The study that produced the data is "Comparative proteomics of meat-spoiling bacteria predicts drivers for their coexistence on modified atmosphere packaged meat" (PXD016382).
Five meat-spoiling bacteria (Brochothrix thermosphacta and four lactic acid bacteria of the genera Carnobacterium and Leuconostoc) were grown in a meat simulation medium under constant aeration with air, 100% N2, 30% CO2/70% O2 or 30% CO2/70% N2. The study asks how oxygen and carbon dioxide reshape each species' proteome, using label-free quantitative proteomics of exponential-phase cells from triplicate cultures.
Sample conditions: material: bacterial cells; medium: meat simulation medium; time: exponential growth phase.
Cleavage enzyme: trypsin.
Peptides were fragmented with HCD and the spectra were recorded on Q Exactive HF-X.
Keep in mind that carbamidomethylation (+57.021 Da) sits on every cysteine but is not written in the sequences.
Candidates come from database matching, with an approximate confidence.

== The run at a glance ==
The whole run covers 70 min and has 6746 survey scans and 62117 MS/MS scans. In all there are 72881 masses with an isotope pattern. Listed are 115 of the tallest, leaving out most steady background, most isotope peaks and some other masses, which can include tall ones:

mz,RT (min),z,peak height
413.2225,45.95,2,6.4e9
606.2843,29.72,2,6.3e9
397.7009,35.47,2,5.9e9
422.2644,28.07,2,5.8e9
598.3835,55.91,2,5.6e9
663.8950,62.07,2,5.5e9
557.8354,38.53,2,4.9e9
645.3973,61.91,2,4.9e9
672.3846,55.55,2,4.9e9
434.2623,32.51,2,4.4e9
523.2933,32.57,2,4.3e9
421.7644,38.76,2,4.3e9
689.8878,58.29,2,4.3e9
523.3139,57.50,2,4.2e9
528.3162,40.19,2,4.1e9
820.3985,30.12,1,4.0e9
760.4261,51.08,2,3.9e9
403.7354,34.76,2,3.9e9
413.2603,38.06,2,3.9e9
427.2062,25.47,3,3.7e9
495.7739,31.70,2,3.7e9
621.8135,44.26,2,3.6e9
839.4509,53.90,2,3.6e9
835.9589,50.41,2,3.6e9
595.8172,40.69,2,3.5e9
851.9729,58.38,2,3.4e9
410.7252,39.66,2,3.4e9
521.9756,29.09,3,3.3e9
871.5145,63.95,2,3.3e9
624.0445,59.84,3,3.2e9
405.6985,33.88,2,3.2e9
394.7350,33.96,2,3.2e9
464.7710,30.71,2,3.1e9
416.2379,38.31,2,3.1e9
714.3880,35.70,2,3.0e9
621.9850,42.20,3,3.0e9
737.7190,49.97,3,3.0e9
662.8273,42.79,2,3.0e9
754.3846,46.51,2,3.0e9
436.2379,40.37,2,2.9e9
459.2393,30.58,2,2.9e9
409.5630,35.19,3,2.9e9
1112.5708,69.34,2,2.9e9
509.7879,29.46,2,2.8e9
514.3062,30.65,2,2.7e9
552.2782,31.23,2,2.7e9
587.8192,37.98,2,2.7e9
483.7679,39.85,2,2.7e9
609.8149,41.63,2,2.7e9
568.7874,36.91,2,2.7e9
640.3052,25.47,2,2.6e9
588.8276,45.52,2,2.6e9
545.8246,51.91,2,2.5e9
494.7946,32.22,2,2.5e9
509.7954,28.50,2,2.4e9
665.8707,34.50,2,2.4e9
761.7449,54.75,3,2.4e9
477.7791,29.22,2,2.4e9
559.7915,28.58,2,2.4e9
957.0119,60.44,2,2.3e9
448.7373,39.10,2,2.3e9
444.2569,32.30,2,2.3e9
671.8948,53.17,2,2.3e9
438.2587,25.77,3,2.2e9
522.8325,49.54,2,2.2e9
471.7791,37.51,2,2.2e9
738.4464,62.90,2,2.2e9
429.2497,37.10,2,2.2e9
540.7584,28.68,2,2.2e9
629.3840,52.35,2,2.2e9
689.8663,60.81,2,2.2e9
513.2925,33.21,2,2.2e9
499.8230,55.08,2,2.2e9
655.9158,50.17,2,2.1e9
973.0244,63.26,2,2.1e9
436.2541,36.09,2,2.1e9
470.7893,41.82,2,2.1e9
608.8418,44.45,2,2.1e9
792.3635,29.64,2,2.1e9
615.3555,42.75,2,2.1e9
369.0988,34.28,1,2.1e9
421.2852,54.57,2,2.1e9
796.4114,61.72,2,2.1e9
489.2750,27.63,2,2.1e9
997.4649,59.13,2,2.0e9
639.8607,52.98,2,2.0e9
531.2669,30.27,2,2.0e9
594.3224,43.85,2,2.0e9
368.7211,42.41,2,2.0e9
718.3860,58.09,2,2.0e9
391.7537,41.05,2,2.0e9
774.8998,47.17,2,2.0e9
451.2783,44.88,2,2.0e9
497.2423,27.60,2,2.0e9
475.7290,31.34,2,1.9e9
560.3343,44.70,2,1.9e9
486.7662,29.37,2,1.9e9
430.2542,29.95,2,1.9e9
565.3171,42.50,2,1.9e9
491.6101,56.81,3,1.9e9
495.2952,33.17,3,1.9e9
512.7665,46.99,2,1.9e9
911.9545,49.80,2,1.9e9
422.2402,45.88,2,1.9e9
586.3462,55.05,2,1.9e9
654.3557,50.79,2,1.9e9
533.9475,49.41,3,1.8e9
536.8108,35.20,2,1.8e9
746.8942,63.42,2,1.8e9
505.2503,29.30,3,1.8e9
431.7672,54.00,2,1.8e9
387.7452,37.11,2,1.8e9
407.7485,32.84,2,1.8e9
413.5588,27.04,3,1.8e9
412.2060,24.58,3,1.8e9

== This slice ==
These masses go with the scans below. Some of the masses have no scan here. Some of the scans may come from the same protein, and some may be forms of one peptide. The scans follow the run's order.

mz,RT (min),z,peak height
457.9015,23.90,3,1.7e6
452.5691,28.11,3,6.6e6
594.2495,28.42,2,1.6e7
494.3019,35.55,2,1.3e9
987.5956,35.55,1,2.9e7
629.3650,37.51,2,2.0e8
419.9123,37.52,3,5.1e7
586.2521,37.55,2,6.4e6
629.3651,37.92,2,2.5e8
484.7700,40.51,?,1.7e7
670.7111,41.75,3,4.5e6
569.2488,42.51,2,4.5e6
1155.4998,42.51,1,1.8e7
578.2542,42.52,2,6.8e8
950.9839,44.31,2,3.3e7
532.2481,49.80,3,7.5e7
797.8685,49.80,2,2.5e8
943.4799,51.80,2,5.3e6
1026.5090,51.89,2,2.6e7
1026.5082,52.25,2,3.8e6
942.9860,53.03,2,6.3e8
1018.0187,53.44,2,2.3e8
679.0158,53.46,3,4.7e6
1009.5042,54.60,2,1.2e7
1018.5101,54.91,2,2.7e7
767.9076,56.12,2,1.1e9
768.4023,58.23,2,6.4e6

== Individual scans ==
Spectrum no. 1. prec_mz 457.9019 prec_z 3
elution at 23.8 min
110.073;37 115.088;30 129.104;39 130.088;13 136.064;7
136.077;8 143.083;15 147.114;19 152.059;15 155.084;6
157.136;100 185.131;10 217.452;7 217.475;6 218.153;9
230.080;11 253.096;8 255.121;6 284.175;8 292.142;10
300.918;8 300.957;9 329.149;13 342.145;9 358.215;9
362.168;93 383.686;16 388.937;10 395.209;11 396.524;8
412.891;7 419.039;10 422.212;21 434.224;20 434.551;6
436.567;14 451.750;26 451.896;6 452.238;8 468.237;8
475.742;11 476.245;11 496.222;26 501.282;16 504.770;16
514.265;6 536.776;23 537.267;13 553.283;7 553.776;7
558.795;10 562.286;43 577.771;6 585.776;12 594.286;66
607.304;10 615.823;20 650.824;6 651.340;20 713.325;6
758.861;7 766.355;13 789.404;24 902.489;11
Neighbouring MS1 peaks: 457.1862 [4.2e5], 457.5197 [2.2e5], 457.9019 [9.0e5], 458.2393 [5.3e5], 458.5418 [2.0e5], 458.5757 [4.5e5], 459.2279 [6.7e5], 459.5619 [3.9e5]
Top candidate: AIDHLREN(+0.98)GM(+15.99)AK 0.95
Identified fragments: a(2) at 157.136 | y(10)++ at 594.286 | y(10)-CH4SO++ at 562.286 | y(1)-H2O at 129.104 | imm. H at 110.073 | y(9)++ at 536.776 | y(4) at 422.212 | y(11)+++ at 434.224 | y(1) at 147.114 | y(9)-CH4SO++ at 504.770 | precursor-CH4SO+++ at 436.567 | y(1)-NH3 at 130.088 | y(10)-NH3++ at 585.776 | b(8)++ M+1 at 476.245 | b(8)++ at 475.742 | b(2) at 185.131 | y(2) at 218.153 | y(4)-CH4SO at 358.215 | y(8)++ at 468.237 | y(10)+++ at 396.524 | y(11)++ at 650.824 | b(10)++ at 577.771 | int. LREN(+0.98) at 514.265 | precursor-H2O+++ at 451.896

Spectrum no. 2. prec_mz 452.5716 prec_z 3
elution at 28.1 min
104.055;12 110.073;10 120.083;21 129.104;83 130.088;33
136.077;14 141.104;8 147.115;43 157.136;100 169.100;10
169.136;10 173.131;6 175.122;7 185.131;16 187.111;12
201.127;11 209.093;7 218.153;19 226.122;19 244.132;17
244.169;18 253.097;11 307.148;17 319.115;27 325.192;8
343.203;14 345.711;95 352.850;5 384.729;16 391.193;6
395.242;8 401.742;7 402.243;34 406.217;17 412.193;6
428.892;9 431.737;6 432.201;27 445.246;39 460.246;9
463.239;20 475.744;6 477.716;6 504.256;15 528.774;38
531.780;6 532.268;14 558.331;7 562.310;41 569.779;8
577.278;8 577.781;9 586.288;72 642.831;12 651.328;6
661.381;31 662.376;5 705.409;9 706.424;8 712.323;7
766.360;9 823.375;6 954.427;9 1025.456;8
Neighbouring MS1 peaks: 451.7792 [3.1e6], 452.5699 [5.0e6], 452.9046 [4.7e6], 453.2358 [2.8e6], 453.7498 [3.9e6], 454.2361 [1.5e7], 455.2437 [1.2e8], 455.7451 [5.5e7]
Compared with scan 1, this peptide measures about 15.99 Da lighter. Shared peaks include that scan's b(2), b(8)++, y(1) and y(2). Shifted by that mass, divided by the ion's charge: that scan's b(10)++ to 569.779, y(4) to 406.217, y(8)++ to 460.246, y(9)++ to 528.774, y(10)++ to 586.288.
Top candidate: AIDHLREN(+0.98)GMAK 0.95
Identified fragments: a(2) at 157.136 | y(1)-H2O at 129.104 | y(10)++ at 586.288 | y(1) at 147.115 | y(9)++ at 528.774 | y(1)-NH3 at 130.088 | y(2) at 218.153 | y(4) at 406.217 | b(2) at 185.131 | b(9)++ at 504.256 | y(11)++ at 642.831 | imm. M at 104.055 | y(2)-NH3 at 201.127 | imm. H at 110.073 | y(10)-NH3++ at 577.781 | y(8)++ at 460.246 | y(11)+++ at 428.892 | y(10)-H2O++ at 577.278 | b(10)++ at 569.779 | b(8)++ at 475.744 | y(10)+++ at 391.193 | y(9)+++ at 352.850

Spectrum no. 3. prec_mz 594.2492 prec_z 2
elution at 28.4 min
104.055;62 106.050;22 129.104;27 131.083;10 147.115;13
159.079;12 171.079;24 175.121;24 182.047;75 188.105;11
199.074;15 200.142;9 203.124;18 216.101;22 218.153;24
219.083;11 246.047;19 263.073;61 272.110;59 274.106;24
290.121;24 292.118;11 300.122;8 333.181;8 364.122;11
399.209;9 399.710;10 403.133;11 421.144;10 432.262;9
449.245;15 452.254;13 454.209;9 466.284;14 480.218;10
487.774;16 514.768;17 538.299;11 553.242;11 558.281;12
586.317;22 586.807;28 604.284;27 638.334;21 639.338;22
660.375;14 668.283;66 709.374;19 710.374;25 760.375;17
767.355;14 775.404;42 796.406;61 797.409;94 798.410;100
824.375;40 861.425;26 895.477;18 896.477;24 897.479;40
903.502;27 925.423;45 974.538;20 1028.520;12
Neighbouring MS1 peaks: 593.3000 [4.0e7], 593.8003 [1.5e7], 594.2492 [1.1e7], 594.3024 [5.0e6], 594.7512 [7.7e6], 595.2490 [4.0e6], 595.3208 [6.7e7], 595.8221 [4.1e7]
Top candidate: DM(+15.99)TGVGMM(+15.99)DAK 0.95 / DM(+15.99)TGVGM(+15.99)MDAK 0.05
Identified fragments (first sequence): y(6) at 668.283 | imm. M at 104.055 | b(2) at 263.073 | y(9) at 925.423 | y(8) at 824.375 | y(1)-H2O at 129.104 | y(6)-CH4SO at 604.284 | y(9)-CH4SO at 861.425 | y(2) at 218.153 | y(8)-CH4SO at 760.375 | b(2)-CH4SO at 199.074 | y(7) at 767.355 | y(1) at 147.115 | b(4)-H2O at 403.133 | b(3) at 364.122 | y(4) at 480.218 | b(4) at 421.144 | y(2)-H2O at 200.142 | y(9)-H2O++ at 454.209 | y(3) at 333.181 | b(3)-CH4SO at 300.122

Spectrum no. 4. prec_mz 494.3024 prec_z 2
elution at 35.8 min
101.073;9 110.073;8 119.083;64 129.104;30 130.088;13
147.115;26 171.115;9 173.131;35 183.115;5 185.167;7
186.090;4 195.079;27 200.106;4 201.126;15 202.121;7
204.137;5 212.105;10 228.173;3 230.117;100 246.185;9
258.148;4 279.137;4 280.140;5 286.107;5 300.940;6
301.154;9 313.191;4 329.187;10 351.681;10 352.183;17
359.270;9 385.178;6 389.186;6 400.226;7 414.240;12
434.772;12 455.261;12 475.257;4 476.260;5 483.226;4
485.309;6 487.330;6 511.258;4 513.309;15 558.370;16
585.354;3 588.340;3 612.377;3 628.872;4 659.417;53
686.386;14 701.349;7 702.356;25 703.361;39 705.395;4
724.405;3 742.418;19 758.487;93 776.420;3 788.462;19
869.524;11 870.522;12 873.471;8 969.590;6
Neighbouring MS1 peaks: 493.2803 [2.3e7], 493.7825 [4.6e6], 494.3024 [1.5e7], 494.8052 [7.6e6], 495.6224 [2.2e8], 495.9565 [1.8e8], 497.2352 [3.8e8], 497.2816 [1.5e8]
Top candidate: TQVTAQLVK 0.99
Identified fragments: b(2) at 230.117 | y(7) at 758.487 | y(6) at 659.417 | int. VT-CO at 173.131 | y(1)-H2O at 129.104 | y(1) at 147.115 | b(7) at 742.418 | y(5) at 558.370 | int. VT at 201.126 | y(1)-NH3 at 130.088 | int. TAQL at 414.240 | y(8)-H2O++ at 434.772 | y(8)-NH3 M+1 at 870.522 | y(8)-NH3 at 869.524 | b(2)-H2O at 212.105 | b(3) at 329.187 | imm. Q at 101.073 | y(3) at 359.270 | y(2) at 246.185 | int. TAQ at 301.154 | a(2) at 202.121 | int. QVTA at 400.226 | y(4) at 487.330 | int. VT-H2O at 183.115 | int. AQL at 313.191 | int. AQ at 200.106 | y(2)-H2O at 228.173 | b(7)-H2O at 724.405

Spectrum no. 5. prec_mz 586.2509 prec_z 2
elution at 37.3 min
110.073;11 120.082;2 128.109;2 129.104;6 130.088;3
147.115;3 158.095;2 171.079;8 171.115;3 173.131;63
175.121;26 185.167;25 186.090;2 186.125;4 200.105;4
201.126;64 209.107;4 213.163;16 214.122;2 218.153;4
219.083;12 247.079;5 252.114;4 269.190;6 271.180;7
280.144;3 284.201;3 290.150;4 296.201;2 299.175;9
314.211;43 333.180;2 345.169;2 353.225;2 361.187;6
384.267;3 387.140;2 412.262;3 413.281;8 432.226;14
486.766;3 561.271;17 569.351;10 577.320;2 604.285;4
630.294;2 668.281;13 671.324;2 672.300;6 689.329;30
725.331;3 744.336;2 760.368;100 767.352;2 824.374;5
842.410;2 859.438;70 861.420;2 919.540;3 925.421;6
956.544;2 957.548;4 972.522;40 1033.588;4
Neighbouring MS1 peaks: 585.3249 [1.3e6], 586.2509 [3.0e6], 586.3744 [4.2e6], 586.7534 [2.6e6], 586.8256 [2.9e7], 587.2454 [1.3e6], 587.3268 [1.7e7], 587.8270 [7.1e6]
Compared with scan 3, the neutral mass is about 16.00 Da lighter. Shared peaks include scan 3's y(1), y(2), y(3), y(6), y(7), y(8) and y(9). Moved by the same mass: scan 3's b(2) to 247.079.
Top candidate: DMTGVGMM(+15.99)DAK 0.55 / DMTGVGM(+15.99)MDAK 0.45
Identified fragments (first sequence): y(2)-NH3 at 201.126 | y(6) at 668.281 | a(2) at 219.083 | y(1)-H2O at 129.104 | y(9) at 925.421 | y(8) at 824.374 | b(2) at 247.079 | y(6)-CH4SO at 604.285 | y(2) at 218.153 | y(1) at 147.115 | y(1)-NH3 at 130.088 | y(9)-CH4SO at 861.420 | b(4)-H2O at 387.140 | y(7) at 767.352 | y(3) at 333.180
Looks chimeric with: SIIVAQEAADR, 2+, precursor 586.83. Ions: y(1) at 175.121 | y(2) at 290.150 | b(3) at 314.211 | y(3) at 361.187 | b(4) at 413.281 | y(4) at 432.226 | y(5) at 561.271 | y(6) at 689.329 | y(7) at 760.368 | y(8) at 859.438 | y(9) at 972.522

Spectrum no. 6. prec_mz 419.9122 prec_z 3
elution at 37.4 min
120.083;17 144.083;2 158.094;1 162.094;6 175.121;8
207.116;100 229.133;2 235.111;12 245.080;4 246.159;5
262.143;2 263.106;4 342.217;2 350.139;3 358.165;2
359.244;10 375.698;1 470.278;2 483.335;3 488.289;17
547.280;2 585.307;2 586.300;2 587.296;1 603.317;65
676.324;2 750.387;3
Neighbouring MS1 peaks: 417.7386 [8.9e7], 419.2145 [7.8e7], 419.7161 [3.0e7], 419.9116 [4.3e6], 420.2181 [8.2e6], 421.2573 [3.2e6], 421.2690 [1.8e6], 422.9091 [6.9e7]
Top candidate: KALVAVEGDIDK 0.90
Identified fragments: b(5) at 483.335 | y(6) at 676.324 | y(2) at 262.143 | y(5) at 547.280

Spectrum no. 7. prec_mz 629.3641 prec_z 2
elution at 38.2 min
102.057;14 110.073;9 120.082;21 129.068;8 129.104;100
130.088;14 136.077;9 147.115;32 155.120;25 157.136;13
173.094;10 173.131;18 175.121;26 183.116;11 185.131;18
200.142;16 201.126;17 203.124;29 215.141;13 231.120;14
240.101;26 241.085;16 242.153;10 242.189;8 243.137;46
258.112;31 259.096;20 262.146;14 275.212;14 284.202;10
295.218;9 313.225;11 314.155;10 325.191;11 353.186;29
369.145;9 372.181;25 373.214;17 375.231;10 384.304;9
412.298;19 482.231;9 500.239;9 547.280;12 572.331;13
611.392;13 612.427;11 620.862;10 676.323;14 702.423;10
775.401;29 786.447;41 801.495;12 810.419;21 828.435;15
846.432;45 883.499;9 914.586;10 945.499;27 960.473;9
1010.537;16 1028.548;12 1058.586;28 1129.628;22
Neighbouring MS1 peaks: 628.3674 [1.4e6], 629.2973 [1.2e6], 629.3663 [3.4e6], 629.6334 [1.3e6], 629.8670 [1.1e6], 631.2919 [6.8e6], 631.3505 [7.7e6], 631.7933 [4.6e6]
The same neutral mass as scan 6, in a different charge state. Shared peaks include scan 6's y(2), y(5) and y(6).
Top candidate: KALVAVEGDIDK 0.99
Identified fragments: y(1)-H2O at 129.104 | y(8) at 846.432 | y(1) at 147.115 | y(7) at 775.401 | y(10) at 1058.586 | y(9) at 945.499 | y(11) at 1129.628 | b(4) at 412.298 | b(2) at 200.142 | y(6) at 676.323 | imm. E at 102.057 | y(2) at 262.146 | y(1)-NH3 at 130.088 | y(5) at 547.280 | b(2)-NH3 at 183.116 | b(3) at 313.225 | int. ALV at 284.202 | y(3) at 375.231 | b(3)-H2O at 295.218 | b(9) at 883.499 | a(4) at 384.304

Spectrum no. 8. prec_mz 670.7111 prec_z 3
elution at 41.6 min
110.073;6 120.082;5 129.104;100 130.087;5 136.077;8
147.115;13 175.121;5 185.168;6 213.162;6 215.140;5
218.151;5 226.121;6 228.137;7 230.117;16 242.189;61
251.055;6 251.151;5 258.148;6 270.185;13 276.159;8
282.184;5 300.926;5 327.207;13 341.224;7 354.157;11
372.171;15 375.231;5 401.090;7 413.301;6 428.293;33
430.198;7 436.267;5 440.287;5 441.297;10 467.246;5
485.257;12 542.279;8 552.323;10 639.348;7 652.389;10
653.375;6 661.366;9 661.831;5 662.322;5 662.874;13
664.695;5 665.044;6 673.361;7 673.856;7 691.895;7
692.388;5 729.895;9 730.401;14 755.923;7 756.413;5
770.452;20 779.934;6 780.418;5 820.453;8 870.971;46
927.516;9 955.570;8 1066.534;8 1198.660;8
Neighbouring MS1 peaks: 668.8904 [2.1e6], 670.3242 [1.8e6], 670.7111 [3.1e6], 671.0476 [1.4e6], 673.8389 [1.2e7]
Top candidate: (+43.01)-ILTEQALNEGKPANIVEK 0.75 / another sequence or form 0.25
Identified fragments: a(1) at 129.104 | a(2) at 242.189 | y(16)++ at 870.971 | y(7) at 770.452 | int. NIV at 327.207 | b(2) at 270.185 | y(1) at 147.115 | y(17)++ at 927.516 | y(2) at 276.159 | y(15)++ at 820.453 | y(9) at 955.570 | y(11) at 1198.660 | y(13)++ at 691.895 | int. LN at 228.137 | y(14)++ at 755.923 | int. TEQA at 430.198 | int. IV-CO at 185.168 | y(2)-H2O at 258.148 | int. IV at 213.162 | y(3) at 375.231 | y(1)-NH3 at 130.087 | int. LT at 215.140

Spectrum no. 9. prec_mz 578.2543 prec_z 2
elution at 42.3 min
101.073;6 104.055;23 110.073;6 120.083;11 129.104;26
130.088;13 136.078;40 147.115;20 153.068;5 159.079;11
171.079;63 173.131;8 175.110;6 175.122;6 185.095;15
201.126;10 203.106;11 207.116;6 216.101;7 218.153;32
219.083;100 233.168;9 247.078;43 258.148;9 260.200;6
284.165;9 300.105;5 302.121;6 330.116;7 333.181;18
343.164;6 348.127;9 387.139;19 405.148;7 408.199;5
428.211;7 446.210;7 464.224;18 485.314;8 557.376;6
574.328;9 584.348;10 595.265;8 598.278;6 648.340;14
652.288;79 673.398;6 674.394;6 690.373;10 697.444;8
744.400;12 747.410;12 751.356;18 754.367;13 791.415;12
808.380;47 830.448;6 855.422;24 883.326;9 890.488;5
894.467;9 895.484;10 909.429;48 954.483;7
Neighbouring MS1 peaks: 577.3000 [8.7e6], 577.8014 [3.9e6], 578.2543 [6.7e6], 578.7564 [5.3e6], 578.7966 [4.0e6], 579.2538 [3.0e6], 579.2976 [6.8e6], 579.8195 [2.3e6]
Relative to scan 3, this peptide measures about 31.99 Da lighter. Recurring here: scan 3's y(1), y(2) and y(3).
Top candidate: DMTGVGMMDAK 0.99
Identified fragments: a(2) at 219.083 | y(6) at 652.288 | y(9) at 909.429 | y(8) at 808.380 | b(2) at 247.078 | y(2) at 218.153 | y(1)-H2O at 129.104 | imm. M at 104.055 | y(1) at 147.115 | b(4)-H2O at 387.139 | y(4) at 464.224 | y(7) at 751.356 | y(3) at 333.181 | y(1)-NH3 at 130.088 | int. TG at 159.079 | y(2)-NH3 at 201.126 | int. TGV at 258.148 | b(3) at 348.127 | y(5) at 595.265 | y(4)-H2O at 446.210 | b(4) at 405.148 | b(3)-H2O at 330.116

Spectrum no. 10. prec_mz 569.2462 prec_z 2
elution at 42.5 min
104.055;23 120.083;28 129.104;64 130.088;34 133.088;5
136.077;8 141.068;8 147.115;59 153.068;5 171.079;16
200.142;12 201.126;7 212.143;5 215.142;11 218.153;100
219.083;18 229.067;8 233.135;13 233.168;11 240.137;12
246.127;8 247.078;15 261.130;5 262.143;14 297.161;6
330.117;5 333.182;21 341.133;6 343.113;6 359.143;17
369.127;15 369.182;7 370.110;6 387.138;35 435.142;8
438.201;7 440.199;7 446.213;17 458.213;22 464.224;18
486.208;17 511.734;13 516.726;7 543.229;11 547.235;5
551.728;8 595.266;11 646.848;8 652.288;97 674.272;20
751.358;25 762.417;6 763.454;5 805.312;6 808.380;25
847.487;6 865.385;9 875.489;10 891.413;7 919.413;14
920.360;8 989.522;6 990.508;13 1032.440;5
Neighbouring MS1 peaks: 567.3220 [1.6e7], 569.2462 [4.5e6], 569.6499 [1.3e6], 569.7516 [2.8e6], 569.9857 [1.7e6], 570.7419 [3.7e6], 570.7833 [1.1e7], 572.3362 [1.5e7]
Compared with scan 9, the neutral mass is about 18.02 Da lighter. Recurring here: scan 9's y(1), y(2), y(3), y(4), y(5), y(6), y(7) and y(8). Moved by the same mass: that scan's b(3) to 330.117, b(4) to 387.138, y(9) to 891.413.
Top candidate: DMT(-18.01)GVGMMDAK 0.90
Identified fragments: y(2) at 218.153 | y(6) at 652.288 | y(1)-H2O at 129.104 | y(1) at 147.115 | b(4) at 387.138 | y(1)-NH3 at 130.088 | y(7) at 751.358 | y(8) at 808.380 | imm. M at 104.055 | a(5) at 458.213 | y(3) at 333.182 | b(7) at 674.272 | y(4) at 464.224 | a(2) at 219.083 | b(5) at 486.208 | y(9)++ at 446.213 | a(4) at 359.143 | b(4)-H2O at 369.127 | b(2) at 247.078 | y(10)++ at 511.734 | int. T(-18.01)GV at 240.137 | y(2)-H2O at 200.142 | y(5) at 595.266 | b(6) at 543.229 | b(2)-H2O at 229.067 | int. T(-18.01)G at 141.068 | int. GMMD at 435.142 | y(9) at 891.413 | y(2)-NH3 at 201.126 | int. T(-18.01)GVG at 297.161 | b(8) at 805.312 | b(3) at 330.117

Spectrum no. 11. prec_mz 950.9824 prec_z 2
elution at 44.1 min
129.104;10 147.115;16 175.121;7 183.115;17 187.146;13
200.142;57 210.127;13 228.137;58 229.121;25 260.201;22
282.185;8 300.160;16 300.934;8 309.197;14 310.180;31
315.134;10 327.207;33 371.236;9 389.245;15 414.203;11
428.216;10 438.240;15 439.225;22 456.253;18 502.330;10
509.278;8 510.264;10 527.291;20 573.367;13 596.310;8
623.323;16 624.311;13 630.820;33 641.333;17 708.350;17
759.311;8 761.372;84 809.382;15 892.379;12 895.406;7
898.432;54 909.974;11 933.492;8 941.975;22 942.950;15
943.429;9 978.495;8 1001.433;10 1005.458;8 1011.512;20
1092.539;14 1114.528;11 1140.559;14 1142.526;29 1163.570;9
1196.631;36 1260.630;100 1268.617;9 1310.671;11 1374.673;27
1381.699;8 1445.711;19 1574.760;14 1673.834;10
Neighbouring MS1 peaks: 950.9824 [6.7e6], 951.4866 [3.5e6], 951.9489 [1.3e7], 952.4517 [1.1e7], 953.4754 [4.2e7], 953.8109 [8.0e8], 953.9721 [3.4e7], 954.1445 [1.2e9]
Top candidate: QVVEANPANM(+15.99)EEALEIK 0.99
Identified fragments: y(11) at 1260.630 | b(2) at 228.137 | a(2) at 200.142 | y(11)-CH4SO at 1196.631 | y(11)++ at 630.820 | b(3) at 327.207 | b(3)-NH3 at 310.180 | y(12) at 1374.673 | int. VE at 229.121 | y(2) at 260.201 | b(4)-NH3 at 439.225 | precursor-H2O++ at 941.975 | b(5) at 527.291 | y(13) at 1445.711 | b(4) at 456.253 | b(6) at 641.333 | int. VEA at 300.160 | y(1) at 147.115 | b(6)-H2O at 623.323 | b(4)-H2O at 438.240 | y(3) at 389.245 | b(3)-H2O at 309.197 | y(9) at 1092.539 | y(14) at 1574.760 | b(2)-H2O at 210.127 | b(6)-NH3 at 624.311 | y(5) at 573.367 | y(12)-CH4SO at 1310.671 | int. VEAN at 414.203 | int. EAN at 315.134 | b(5)-NH3 at 510.264 | y(4) at 502.330 | y(15) at 1673.834 | y(1)-H2O at 129.104 | y(3)-H2O at 371.236 | y(10) at 1163.570 | y(8) at 978.495 | b(5)-H2O at 509.278
Looks chimeric with: IGDSDFQEIHPCESLR, 2+, precursor 951.95. Ions: y(1) at 175.121 | y(6) at 761.372 | b(8) at 892.379 | y(7) at 898.432 | y(8) at 1011.512 | y(9) at 1140.559 | b(10) at 1142.526 | y(10) at 1268.617

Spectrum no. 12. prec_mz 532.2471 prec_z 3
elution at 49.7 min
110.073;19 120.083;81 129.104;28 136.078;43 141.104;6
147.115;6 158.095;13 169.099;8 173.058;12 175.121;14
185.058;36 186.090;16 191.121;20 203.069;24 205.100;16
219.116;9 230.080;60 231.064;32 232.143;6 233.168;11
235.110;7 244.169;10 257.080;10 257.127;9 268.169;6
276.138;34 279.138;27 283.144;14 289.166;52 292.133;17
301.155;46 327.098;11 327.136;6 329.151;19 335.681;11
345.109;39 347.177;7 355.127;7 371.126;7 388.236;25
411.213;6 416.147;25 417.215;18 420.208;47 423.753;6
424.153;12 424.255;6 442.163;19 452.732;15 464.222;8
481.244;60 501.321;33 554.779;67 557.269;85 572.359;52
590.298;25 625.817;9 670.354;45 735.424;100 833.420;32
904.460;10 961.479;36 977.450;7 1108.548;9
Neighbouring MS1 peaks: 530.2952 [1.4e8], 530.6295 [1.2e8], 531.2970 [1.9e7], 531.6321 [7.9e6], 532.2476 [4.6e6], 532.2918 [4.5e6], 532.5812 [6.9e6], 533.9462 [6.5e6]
Top candidate: DDNAAFGAYLHMGGR 0.99
Identified fragments: y(5) at 557.269 | imm. F at 120.083 | y(10)++ at 554.779 | y(9)++ at 481.244 | int. DN at 230.080 | y(3) at 289.166 | y(4) at 420.208 | y(6) at 670.354 | imm. Y at 136.078 | b(3) at 345.109 | y(9) at 961.479 | int. AFG at 276.138 | y(7) at 833.420 | b(2) at 231.064 | y(5)++ at 279.138 | b(4) at 416.147 | y(11)++ at 590.298 | a(2) at 203.069 | int. AF-CO at 191.121 | imm. H at 110.073 | y(7)++ at 417.215 | int. GAY at 292.133 | int. FG at 205.100 | int. NA at 186.090 | y(8)++ at 452.732 | y(1) at 175.121 | y(1)-NH3 at 158.095 | b(3)-H2O at 327.098 | y(6)++ at 335.681 | y(8) at 904.460 | int. AF at 219.116 | y(10) at 1108.548 | y(12)++ at 625.817 | int. NAA at 257.127 | int. AAFG at 347.177 | int. AY at 235.110 | y(2) at 232.143

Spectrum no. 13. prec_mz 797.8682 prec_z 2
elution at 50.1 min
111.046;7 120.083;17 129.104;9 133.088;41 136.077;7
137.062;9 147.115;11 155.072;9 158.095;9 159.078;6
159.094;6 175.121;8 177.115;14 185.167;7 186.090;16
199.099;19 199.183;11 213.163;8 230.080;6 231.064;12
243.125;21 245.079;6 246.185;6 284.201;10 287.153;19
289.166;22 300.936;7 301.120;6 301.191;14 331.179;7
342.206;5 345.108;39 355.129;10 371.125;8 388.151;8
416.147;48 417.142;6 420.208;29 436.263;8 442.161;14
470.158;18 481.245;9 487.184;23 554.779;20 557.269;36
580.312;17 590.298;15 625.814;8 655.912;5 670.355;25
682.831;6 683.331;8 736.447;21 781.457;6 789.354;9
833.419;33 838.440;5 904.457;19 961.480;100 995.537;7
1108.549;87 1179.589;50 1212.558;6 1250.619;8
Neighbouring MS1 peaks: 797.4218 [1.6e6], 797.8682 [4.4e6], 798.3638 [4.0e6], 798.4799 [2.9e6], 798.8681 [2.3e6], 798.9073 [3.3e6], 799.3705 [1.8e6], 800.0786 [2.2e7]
The same neutral mass as scan 12, at another charge and at about the same time. The peaks in common include that scan's y(7), y(8), y(9), y(9)++, y(10), y(10)++, y(11)++ and y(12)++.
Top candidate: DDNAAFGAYLHMGGR 0.99
Identified fragments: y(9) at 961.480 | y(10) at 1108.549 | y(11) at 1179.589 | b(4) at 416.147 | b(3) at 345.108 | y(5) at 557.269 | y(7) at 833.419 | y(4) at 420.208 | y(6) at 670.355 | b(5) at 487.184 | y(3) at 289.166 | y(10)++ at 554.779 | y(8) at 904.457 | b(5)-NH3 at 470.158 | imm. F at 120.083 | int. NA at 186.090 | y(11)++ at 590.298 | b(2) at 231.064 | y(1)-NH3 at 158.095 | y(9)++ at 481.245 | precursor-NH3++ at 789.354 | a(4) at 388.151 | y(1) at 175.121 | y(12)++ at 625.814 | y(12) at 1250.619 | imm. Y at 136.077 | int. DNA at 301.120 | int. DN at 230.080

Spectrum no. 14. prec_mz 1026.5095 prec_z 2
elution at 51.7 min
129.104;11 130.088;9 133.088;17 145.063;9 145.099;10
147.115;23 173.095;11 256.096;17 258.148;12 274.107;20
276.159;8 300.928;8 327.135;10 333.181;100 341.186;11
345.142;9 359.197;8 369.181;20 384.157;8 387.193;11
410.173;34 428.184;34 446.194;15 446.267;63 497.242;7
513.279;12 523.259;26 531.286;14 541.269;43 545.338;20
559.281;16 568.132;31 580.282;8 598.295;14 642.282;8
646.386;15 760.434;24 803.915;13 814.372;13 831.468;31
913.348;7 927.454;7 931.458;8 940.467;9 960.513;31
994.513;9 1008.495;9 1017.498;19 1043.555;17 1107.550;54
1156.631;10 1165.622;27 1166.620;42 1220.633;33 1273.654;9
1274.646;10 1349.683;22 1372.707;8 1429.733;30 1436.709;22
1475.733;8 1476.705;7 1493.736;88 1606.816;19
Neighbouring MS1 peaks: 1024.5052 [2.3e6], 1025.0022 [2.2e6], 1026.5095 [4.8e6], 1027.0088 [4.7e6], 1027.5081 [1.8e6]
Top candidate: TAN(+0.98)GTIGSEIM(+15.99)EANTVIGEK 0.98
Identified fragments: y(3) at 333.181 | y(14) at 1493.736 | y(4) at 446.267 | y(10) at 1107.550 | b(6)-H2O at 541.269 | b(5)-H2O at 428.184 | y(11) at 1220.633 | y(9) at 960.513 | y(8) at 831.468 | y(14)-CH4SO at 1429.733 | y(7) at 760.434 | y(1) at 147.115 | y(13) at 1436.709 | y(12) at 1349.683 | int. N(+0.98)GT at 274.107 | y(5) at 545.338 | precursor-H2O++ at 1017.498 | y(15) at 1606.816 | int. N(+0.98)GT-H2O at 256.096 | y(10)-CH4SO at 1043.555 | b(6) at 559.281 | y(6) at 646.386 | b(5) at 446.194 | a(6) at 531.286 | b(7)-H2O at 598.295 | y(15)++ at 803.915 | b(9)-H2O at 814.372 | y(2)-H2O at 258.148 | y(1)-H2O at 129.104 | b(2) at 173.095 | int. N(+0.98)GTI at 387.193 | a(2) at 145.099 | y(11)-CH4SO at 1156.631 | b(4)-H2O at 327.135 | int. GS at 145.063 | y(1)-NH3 at 130.088 | y(18)++ at 940.467 | b(4) at 345.142 | precursor-CH4SO++ at 994.513 | y(18)-H2O++ at 931.458 | int. TIGS at 359.197 | y(14)-H2O at 1475.733 | y(13)-CH4SO at 1372.707 | y(2) at 276.159 | b(10)-H2O at 927.454 | y(14)-NH3 at 1476.705

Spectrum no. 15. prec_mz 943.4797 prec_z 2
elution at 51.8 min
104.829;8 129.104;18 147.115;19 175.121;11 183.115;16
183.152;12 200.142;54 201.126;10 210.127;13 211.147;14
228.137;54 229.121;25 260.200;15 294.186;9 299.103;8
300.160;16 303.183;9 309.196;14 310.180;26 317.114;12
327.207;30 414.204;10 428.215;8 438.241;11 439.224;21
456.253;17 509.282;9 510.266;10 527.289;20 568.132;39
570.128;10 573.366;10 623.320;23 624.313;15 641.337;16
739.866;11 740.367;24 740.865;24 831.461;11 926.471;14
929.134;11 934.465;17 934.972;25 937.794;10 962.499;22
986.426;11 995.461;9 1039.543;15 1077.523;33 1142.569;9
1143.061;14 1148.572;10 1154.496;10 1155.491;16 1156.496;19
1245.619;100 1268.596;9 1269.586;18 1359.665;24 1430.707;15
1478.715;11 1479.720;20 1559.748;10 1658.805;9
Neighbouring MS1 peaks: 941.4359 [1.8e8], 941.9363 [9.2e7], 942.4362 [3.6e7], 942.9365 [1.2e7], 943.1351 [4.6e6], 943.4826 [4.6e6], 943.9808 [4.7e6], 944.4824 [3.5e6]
Against scan 11, the neutral mass is about 15.01 Da lighter. Shared peaks include that scan's b(2), b(3), b(4), b(5), b(6), y(1), y(2) and y(5). Moved by the same mass: that scan's y(9) to 1077.523, y(10) to 1148.572, y(11) to 1245.619, y(12) to 1359.665, y(13) to 1430.707.
Top candidate: QVVEANPAN(+0.98)MEEALEIK 0.99
Identified fragments: y(11) at 1245.619 | b(2) at 228.137 | a(2) at 200.142 | y(9) at 1077.523 | b(3) at 327.207 | b(3)-NH3 at 310.180 | precursor-NH3++ at 934.972 | int. VE at 229.121 | y(12) at 1359.665 | b(6)-H2O at 623.320 | y(8) at 962.499 | b(4)-NH3 at 439.224 | b(5) at 527.289 | y(1) at 147.115 | y(1)-H2O at 129.104 | b(4) at 456.253 | precursor-H2O++ at 934.465 | b(6) at 641.337 | int. VEA at 300.160 | y(2) at 260.200 | b(6)-NH3 at 624.313 | y(13) at 1430.707 | b(3)-H2O at 309.196 | b(2)-H2O at 210.127 | b(4)-H2O at 438.241 | y(7) at 831.461 | y(10) at 1148.572 | y(14) at 1559.748 | y(5) at 573.366 | b(5)-NH3 at 510.266 | int. VEAN at 414.204 | int. VE-CO at 201.126 | b(5)-H2O at 509.282 | y(15) at 1658.805

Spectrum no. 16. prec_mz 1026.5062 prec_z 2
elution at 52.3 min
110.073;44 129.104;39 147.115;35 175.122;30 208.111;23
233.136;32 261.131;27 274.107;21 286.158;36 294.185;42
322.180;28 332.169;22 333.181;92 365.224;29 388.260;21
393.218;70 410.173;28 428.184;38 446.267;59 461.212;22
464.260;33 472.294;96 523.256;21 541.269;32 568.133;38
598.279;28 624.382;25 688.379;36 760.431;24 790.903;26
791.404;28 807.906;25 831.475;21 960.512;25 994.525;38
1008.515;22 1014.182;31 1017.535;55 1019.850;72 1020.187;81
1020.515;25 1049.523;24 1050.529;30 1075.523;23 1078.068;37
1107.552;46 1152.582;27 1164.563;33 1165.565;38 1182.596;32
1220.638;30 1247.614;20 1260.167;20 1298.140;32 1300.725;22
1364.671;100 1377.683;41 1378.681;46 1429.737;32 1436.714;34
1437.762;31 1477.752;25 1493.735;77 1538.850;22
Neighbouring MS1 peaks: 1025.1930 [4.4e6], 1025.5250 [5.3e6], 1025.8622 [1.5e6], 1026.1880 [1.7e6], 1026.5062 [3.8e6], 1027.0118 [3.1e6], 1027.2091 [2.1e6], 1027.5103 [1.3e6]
Same precursor as scan 14. The peaks in common include that scan's y(4), y(7), y(8), y(9), y(10), y(11), y(13) and y(14).
Top candidate: TAN(+0.98)GTIGSEIM(+15.99)EANTVIGEK 0.85 / another sequence or form 0.15
Identified fragments: y(3) at 333.181 | y(14) at 1493.735 | y(4) at 446.267 | y(10) at 1107.552 | y(1)-H2O at 129.104 | b(5)-H2O at 428.184 | y(1) at 147.115 | y(13) at 1436.714 | y(14)-CH4SO at 1429.737 | b(6)-H2O at 541.269 | y(11) at 1220.638 | y(9) at 960.512 | y(7) at 760.431 | int. IM(+15.99)EA at 461.212 | y(8) at 831.475 | int. N(+0.98)GT at 274.107

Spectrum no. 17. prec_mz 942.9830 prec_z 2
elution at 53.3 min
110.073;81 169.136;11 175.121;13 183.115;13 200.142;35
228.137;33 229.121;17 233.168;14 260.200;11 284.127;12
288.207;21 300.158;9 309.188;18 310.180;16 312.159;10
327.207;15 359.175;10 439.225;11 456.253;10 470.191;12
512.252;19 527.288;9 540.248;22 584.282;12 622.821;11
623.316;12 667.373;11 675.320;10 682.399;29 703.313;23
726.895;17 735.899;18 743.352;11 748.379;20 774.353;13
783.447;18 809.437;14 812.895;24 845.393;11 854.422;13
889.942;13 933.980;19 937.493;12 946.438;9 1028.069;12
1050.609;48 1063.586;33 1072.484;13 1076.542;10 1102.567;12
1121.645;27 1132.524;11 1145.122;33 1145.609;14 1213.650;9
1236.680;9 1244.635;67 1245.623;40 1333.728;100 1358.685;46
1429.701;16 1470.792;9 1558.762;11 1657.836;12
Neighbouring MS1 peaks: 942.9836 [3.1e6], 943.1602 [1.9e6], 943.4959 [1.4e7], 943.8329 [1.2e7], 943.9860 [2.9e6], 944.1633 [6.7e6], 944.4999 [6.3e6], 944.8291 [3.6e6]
Against scan 15, this peptide measures about 0.99 Da lighter. Recurring here: scan 15's b(2), b(3), b(4), b(5) and y(2). Shifted by that mass: scan 15's y(9) to 1076.542, y(11) to 1244.635, y(12) to 1358.685, y(14) to 1558.762, y(15) to 1657.836.
Top candidate: QVVEANPANMEEALEIK 0.90
Identified fragments: y(11) at 1244.635 | y(12) at 1358.685 | a(2) at 200.142 | b(2) at 228.137 | precursor-H2O++ at 933.980 | b(3)-NH3 at 310.180 | b(3) at 327.207 | b(6)-H2O at 623.316 | y(15) at 1657.836 | y(14) at 1558.762 | y(2) at 260.200 | b(4)-NH3 at 439.225 | y(11)++ at 622.821 | y(9) at 1076.542 | b(4) at 456.253 | b(5) at 527.288 | int. VEA at 300.158
Looks chimeric with: VSDTHYAATWLLHPDAPAVTPPAEIR, 3+, precursor 943.50. Ions: y(1) at 175.121 | y(2) at 288.207 | b(5) at 540.248 | y(6) at 682.399 | b(6) at 703.313 | b(7) at 774.353 | y(7) at 783.447 | b(8) at 845.393 | b(9) at 946.438 | y(10) at 1050.609 | y(11) at 1121.645 | b(10) at 1132.524 | y(12) at 1236.680 | y(13) at 1333.728 | y(14) at 1470.792

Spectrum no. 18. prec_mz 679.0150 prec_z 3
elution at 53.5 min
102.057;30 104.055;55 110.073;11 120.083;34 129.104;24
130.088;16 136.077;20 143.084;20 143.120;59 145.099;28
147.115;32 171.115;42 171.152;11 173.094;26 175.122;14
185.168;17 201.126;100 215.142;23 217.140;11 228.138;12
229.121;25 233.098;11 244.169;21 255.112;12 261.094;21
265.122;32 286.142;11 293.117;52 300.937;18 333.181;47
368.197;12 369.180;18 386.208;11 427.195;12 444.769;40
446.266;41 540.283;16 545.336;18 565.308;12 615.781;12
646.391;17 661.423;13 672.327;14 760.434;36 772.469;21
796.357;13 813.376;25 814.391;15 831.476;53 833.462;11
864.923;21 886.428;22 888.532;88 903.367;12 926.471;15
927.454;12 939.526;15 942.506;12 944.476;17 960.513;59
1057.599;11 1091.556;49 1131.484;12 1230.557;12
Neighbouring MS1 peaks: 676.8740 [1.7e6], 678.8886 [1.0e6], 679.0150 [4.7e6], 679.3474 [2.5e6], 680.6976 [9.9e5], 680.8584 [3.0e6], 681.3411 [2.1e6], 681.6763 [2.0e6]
Compared with scan 16, this peptide measures about 16.97 Da lighter. Shared peaks include that scan's y(1), y(3), y(4), y(7), y(8) and y(9).
Top candidate: TANGTIGSEIMEANTVIGEK 0.90
Identified fragments: y(9) at 960.513 | imm. M at 104.055 | y(8) at 831.476 | y(10) at 1091.556 | y(3) at 333.181 | y(4) at 446.266 | y(7) at 760.434 | y(1) at 147.115 | imm. E at 102.057 | a(2) at 145.099 | b(2) at 173.094 | b(9)-H2O at 813.376 | y(1)-H2O at 129.104 | y(5) at 545.336 | y(6) at 646.391 | b(10) at 944.476 | b(6)-H2O at 540.283 | y(1)-NH3 at 130.088 | b(10)-H2O at 926.471 | b(10)-NH3 at 927.454 | y(9)-H2O at 942.506 | b(5)-H2O at 427.195 | int. NGTI at 386.208

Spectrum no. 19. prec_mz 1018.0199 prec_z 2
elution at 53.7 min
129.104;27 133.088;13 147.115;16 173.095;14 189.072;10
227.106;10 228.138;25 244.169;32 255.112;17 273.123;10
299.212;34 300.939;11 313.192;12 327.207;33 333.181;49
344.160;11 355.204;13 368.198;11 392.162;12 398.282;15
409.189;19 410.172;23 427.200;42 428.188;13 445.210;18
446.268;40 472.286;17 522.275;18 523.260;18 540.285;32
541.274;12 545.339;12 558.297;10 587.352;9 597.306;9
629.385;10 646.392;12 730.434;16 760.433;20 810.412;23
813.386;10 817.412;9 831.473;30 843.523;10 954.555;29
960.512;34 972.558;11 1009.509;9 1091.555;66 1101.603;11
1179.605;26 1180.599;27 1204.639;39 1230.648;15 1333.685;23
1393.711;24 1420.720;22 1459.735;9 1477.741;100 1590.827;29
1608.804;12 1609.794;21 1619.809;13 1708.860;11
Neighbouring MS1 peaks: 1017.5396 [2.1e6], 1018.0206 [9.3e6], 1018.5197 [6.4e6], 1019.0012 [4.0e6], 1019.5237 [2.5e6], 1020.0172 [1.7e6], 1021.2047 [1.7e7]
The same neutral mass as scan 18, in a different charge state and at about the same time. Shared peaks include scan 18's y(3), y(4), y(5), y(6), y(7), y(8), y(9) and y(10).
Top candidate: TANGTIGSEIMEANTVIGEK 0.99
Identified fragments: y(14) at 1477.741 | y(10) at 1091.555 | y(3) at 333.181 | b(5)-H2O at 427.200 | y(4) at 446.268 | y(11) at 1204.639 | y(9) at 960.512 | b(6)-H2O at 540.285 | y(8) at 831.473 | y(15) at 1590.827 | y(1)-H2O at 129.104 | y(12) at 1333.685 | y(13) at 1420.720 | y(7) at 760.433 | b(5) at 445.210 | int. NGT-H2O at 255.112 | y(1) at 147.115 | b(2) at 173.095 | b(5)-NH3 at 428.188 | b(6)-NH3 at 541.274 | y(5) at 545.339 | y(6) at 646.392 | b(4) at 344.160 | b(9)-H2O at 813.386 | b(6) at 558.297 | int. NGT at 273.123 | b(7)-H2O at 597.306 | precursor-NH3++ at 1009.509 | y(14)-H2O at 1459.735

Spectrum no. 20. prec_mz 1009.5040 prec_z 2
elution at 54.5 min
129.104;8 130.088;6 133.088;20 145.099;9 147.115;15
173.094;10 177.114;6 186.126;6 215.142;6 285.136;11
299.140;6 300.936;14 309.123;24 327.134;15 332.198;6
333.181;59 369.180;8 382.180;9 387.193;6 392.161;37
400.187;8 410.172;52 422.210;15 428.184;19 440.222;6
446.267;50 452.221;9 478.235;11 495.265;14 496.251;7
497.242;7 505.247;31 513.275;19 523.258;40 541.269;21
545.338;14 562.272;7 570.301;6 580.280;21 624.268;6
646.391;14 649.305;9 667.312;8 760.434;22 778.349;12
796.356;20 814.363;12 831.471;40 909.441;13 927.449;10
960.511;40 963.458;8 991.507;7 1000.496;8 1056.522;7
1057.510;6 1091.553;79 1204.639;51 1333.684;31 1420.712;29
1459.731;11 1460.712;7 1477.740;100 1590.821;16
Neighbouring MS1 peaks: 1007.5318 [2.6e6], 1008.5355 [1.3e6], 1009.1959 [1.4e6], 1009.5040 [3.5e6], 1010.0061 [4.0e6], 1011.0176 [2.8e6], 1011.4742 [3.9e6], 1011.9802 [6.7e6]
Relative to scan 18, the neutral mass is about 17.03 Da lighter. Recurring here: that scan's y(3), y(4), y(5), y(6), y(7), y(8), y(9) and y(10). Moved by the same mass: that scan's b(10) to 927.449.
Top candidate: TAN(-17.03)GTIGSEIMEANTVIGEK 0.75 / another sequence or form 0.25
Identified fragments: y(14) at 1477.740 | y(10) at 1091.553 | y(3) at 333.181 | b(5)-H2O at 410.172 | y(11) at 1204.639 | y(4) at 446.267 | b(6)-H2O at 523.258 | y(9) at 960.511 | y(8) at 831.471 | y(12) at 1333.684 | y(13) at 1420.712 | b(4)-H2O at 309.123 | y(7) at 760.434 | b(7)-H2O at 580.280 | b(6) at 541.269 | b(9)-H2O at 796.356 | a(6) at 513.275 | b(5) at 428.184 | y(15) at 1590.821 | y(1) at 147.115 | b(4) at 327.134 | y(5) at 545.338 | y(6) at 646.391 | b(10)-H2O at 909.441 | b(9) at 814.363 | y(14)-H2O at 1459.731 | b(10) at 927.449 | b(2) at 173.094 | a(2) at 145.099 | y(1)-H2O at 129.104 | int. N(-17.03)GTI at 369.180 | b(8)-H2O at 667.312 | precursor-H2O++ at 1000.496 | a(5) at 400.187 | y(14)-NH3 at 1460.712 | int. TI at 215.142 | y(1)-NH3 at 130.088 | a(4) at 299.140 | int. IGSE at 387.193

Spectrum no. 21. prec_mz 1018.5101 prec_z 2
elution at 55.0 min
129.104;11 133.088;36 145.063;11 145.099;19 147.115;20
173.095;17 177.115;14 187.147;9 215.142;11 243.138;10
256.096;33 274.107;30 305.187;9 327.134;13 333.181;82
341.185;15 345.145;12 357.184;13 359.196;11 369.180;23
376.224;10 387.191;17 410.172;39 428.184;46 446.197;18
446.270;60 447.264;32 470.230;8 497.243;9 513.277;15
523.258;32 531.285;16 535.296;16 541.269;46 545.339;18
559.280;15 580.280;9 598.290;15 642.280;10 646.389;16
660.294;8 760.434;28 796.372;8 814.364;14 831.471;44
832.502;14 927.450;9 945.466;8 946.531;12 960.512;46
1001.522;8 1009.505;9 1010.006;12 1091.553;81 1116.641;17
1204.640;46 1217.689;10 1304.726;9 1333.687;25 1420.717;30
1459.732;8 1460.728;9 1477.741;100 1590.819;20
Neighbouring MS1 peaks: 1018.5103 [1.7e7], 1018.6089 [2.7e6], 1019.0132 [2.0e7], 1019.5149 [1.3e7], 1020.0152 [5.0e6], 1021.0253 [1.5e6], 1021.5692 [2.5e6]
Against scan 19, the neutral mass is about 0.98 Da heavier. Shared peaks include scan 19's y(8), y(9), y(10), y(11), y(12), y(13), y(14) and y(15). Shifted by that mass: that scan's b(4) to 345.145, b(5) to 446.197, b(6) to 559.280.
Top candidate: TAN(+0.98)GTIGSEIMEANTVIGEK 0.98
Identified fragments: y(14) at 1477.741 | y(3) at 333.181 | y(10) at 1091.553 | y(4) at 446.270 | y(9) at 960.512 | y(11) at 1204.640 | b(5)-H2O at 428.184 | b(6)-H2O at 541.269 | y(8) at 831.471 | int. N(+0.98)GT-H2O at 256.096 | y(13) at 1420.717 | int. N(+0.98)GT at 274.107 | y(7) at 760.434 | y(12) at 1333.687 | y(15) at 1590.819 | y(1) at 147.115 | a(2) at 145.099 | b(5) at 446.197 | y(5) at 545.339 | b(2) at 173.095 | int. N(+0.98)GTI at 387.191 | a(6) at 531.285 | y(6) at 646.389 | b(6) at 559.280 | b(7)-H2O at 598.290 | b(9)-H2O at 814.364 | b(4)-H2O at 327.134 | precursor-NH3++ at 1010.006 | b(4) at 345.145 | int. TI at 215.142 | y(1)-H2O at 129.104 | int. TIGS at 359.196 | int. GS at 145.063 | int. EI at 243.138 | y(14)-H2O M+1 at 1460.728 | b(10)-H2O at 927.450 | int. TI-CO at 187.147 | precursor-H2O++ at 1009.505 | y(14)-H2O at 1459.732 | b(10) at 945.466

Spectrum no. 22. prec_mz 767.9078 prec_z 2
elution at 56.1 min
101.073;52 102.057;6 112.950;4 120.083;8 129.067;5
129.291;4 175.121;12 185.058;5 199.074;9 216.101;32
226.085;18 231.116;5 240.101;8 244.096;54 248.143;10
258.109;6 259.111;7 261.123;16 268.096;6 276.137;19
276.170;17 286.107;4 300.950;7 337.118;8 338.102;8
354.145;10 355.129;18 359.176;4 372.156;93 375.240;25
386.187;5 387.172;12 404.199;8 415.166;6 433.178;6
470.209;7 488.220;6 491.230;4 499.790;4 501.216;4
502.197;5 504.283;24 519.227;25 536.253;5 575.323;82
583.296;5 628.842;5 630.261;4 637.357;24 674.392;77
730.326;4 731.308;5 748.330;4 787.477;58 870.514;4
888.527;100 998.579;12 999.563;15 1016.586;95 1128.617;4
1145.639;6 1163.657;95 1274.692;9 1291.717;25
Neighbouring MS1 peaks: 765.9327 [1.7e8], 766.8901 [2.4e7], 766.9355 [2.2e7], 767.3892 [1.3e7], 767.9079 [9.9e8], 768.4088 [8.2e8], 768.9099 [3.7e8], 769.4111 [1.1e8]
Top candidate: NEQFQTLVAEVTR 0.99
Identified fragments: y(8) at 888.527 | y(9) at 1016.586 | y(10) at 1163.657 | b(3) at 372.156 | y(5) at 575.323 | y(6) at 674.392 | y(7) at 787.477 | b(2) at 244.096 | imm. Q at 101.073 | a(2) at 216.101 | b(4) at 519.227 | y(11) at 1291.717 | y(3) at 375.240 | y(4) at 504.283 | y(11)-H2O++ at 637.357 | int. QF at 276.137 | b(3)-NH3 at 355.129 | b(2)-H2O at 226.085 | y(2) at 276.170 | y(9)-NH3 at 999.563 | y(9)-H2O at 998.579 | y(1) at 175.121 | b(3)-H2O at 354.145 | int. QF-CO at 248.143 | y(11)-NH3 at 1274.692 | int. QFQ at 404.199 | imm. F at 120.083 | imm. E at 102.057 | y(10)-H2O at 1145.639 | b(4)-NH3 at 502.197 | b(6)-NH3 at 731.308 | a(4) at 491.230 | b(6) at 748.330 | y(9)-H2O++ at 499.790 | b(6)-H2O at 730.326 | b(5)-NH3 at 630.261 | y(8)-H2O at 870.514 | b(4)-H2O at 501.216

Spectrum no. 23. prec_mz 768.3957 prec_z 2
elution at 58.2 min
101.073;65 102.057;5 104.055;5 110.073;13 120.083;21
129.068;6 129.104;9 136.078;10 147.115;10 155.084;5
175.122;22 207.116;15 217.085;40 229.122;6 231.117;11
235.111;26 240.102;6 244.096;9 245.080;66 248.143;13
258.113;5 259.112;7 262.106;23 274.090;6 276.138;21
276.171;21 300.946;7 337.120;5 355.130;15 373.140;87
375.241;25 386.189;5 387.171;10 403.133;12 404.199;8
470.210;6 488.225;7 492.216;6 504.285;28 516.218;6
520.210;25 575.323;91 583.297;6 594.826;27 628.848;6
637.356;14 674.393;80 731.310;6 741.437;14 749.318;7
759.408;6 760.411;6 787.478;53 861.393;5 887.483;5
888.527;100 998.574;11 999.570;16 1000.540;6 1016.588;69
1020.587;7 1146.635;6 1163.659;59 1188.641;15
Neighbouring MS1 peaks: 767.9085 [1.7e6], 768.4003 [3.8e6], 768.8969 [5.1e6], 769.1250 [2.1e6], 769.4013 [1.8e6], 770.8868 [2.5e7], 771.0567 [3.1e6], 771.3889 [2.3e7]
Relative to scan 22, the neutral mass is about 0.98 Da heavier. Shared peaks include scan 22's y(3), y(4), y(5), y(6), y(7), y(8), y(9) and y(10). Moved by the same mass: scan 22's b(3) to 373.140, b(4) to 520.210, b(6) to 749.318.
Top candidate: N(+0.98)EQFQTLVAEVTR 0.99
Identified fragments: y(8) at 888.527 | y(5) at 575.323 | b(3) at 373.140 | y(6) at 674.393 | y(9) at 1016.588 | b(2) at 245.080 | imm. Q at 101.073 | y(10) at 1163.659 | y(7) at 787.478 | a(2) at 217.085 | y(4) at 504.285 | b(4) at 520.210 | y(3) at 375.241 | y(1) at 175.122 | int. QF at 276.138 | imm. F at 120.083 | y(2) at 276.171 | y(9)-NH3 at 999.570 | b(3)-H2O at 355.130 | y(11)-H2O++ at 637.356 | int. QF-CO at 248.143 | y(9)-H2O at 998.574 | int. QFQ at 404.199 | b(6) at 749.318 | b(6)-H2O at 731.310 | y(10)-NH3 at 1146.635 | a(4) at 492.216 | int. EQ-H2O at 240.102 | int. EV at 229.122 | imm. E at 102.057 | int. EQ at 258.113

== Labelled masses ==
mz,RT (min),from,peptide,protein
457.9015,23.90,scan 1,AIDHLREN(+0.98)GM(+15.99)AK,tsf
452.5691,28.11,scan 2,AIDHLREN(+0.98)GMAK,tsf
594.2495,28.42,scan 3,DM(+15.99)TGVGMM(+15.99)DAK (site uncertain),tsf
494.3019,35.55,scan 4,TQVTAQLVK,tsf
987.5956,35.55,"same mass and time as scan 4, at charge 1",TQVTAQLVK,tsf
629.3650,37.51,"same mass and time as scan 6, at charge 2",KALVAVEGDIDK,tsf
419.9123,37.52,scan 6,KALVAVEGDIDK,tsf
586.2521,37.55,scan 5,DMTGVGMM(+15.99)DAK (site uncertain),tsf
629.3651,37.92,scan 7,KALVAVEGDIDK,tsf
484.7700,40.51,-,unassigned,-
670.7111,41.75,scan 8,(+43.01)-ILTEQALNEGKPANIVEK (uncertain),"a variant or close relative of tsf, if the peptide is right"
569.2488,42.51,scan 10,DMT(-18.01)GVGMMDAK,tsf
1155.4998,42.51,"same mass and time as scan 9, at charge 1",DMTGVGMMDAK,tsf
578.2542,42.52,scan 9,DMTGVGMMDAK,tsf
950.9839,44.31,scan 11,QVVEANPANM(+15.99)EEALEIK,tsf
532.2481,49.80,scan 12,DDNAAFGAYLHMGGR,tsf
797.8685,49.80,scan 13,DDNAAFGAYLHMGGR,tsf
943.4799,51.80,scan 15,QVVEANPAN(+0.98)MEEALEIK,tsf
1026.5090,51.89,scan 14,TAN(+0.98)GTIGSEIM(+15.99)EANTVIGEK,tsf
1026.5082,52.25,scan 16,TAN(+0.98)GTIGSEIM(+15.99)EANTVIGEK,tsf
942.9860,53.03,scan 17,QVVEANPANMEEALEIK,tsf
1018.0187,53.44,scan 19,TANGTIGSEIMEANTVIGEK,tsf
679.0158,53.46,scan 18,TANGTIGSEIMEANTVIGEK,tsf
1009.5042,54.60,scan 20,TAN(-17.03)GTIGSEIMEANTVIGEK (uncertain),"tsf, if the peptide is right"
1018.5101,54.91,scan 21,TAN(+0.98)GTIGSEIMEANTVIGEK,tsf
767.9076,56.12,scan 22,NEQFQTLVAEVTR,tsf
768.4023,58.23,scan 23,N(+0.98)EQFQTLVAEVTR,tsf

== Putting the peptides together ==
- Scans 1, 2, 3, 4, 5, 6, 7, 9, 10, 11, 12, 13, 14, 15, 16, 17, 18, 19, 21, 22 and 23: 8 peptides of Elongation factor Ts (tsf, A0A2R8A0E4). These scans cover residues 2-10, 14-48, 86-135 and 147-161 of its 293 residues. Scans 8 and 20 may belong here too.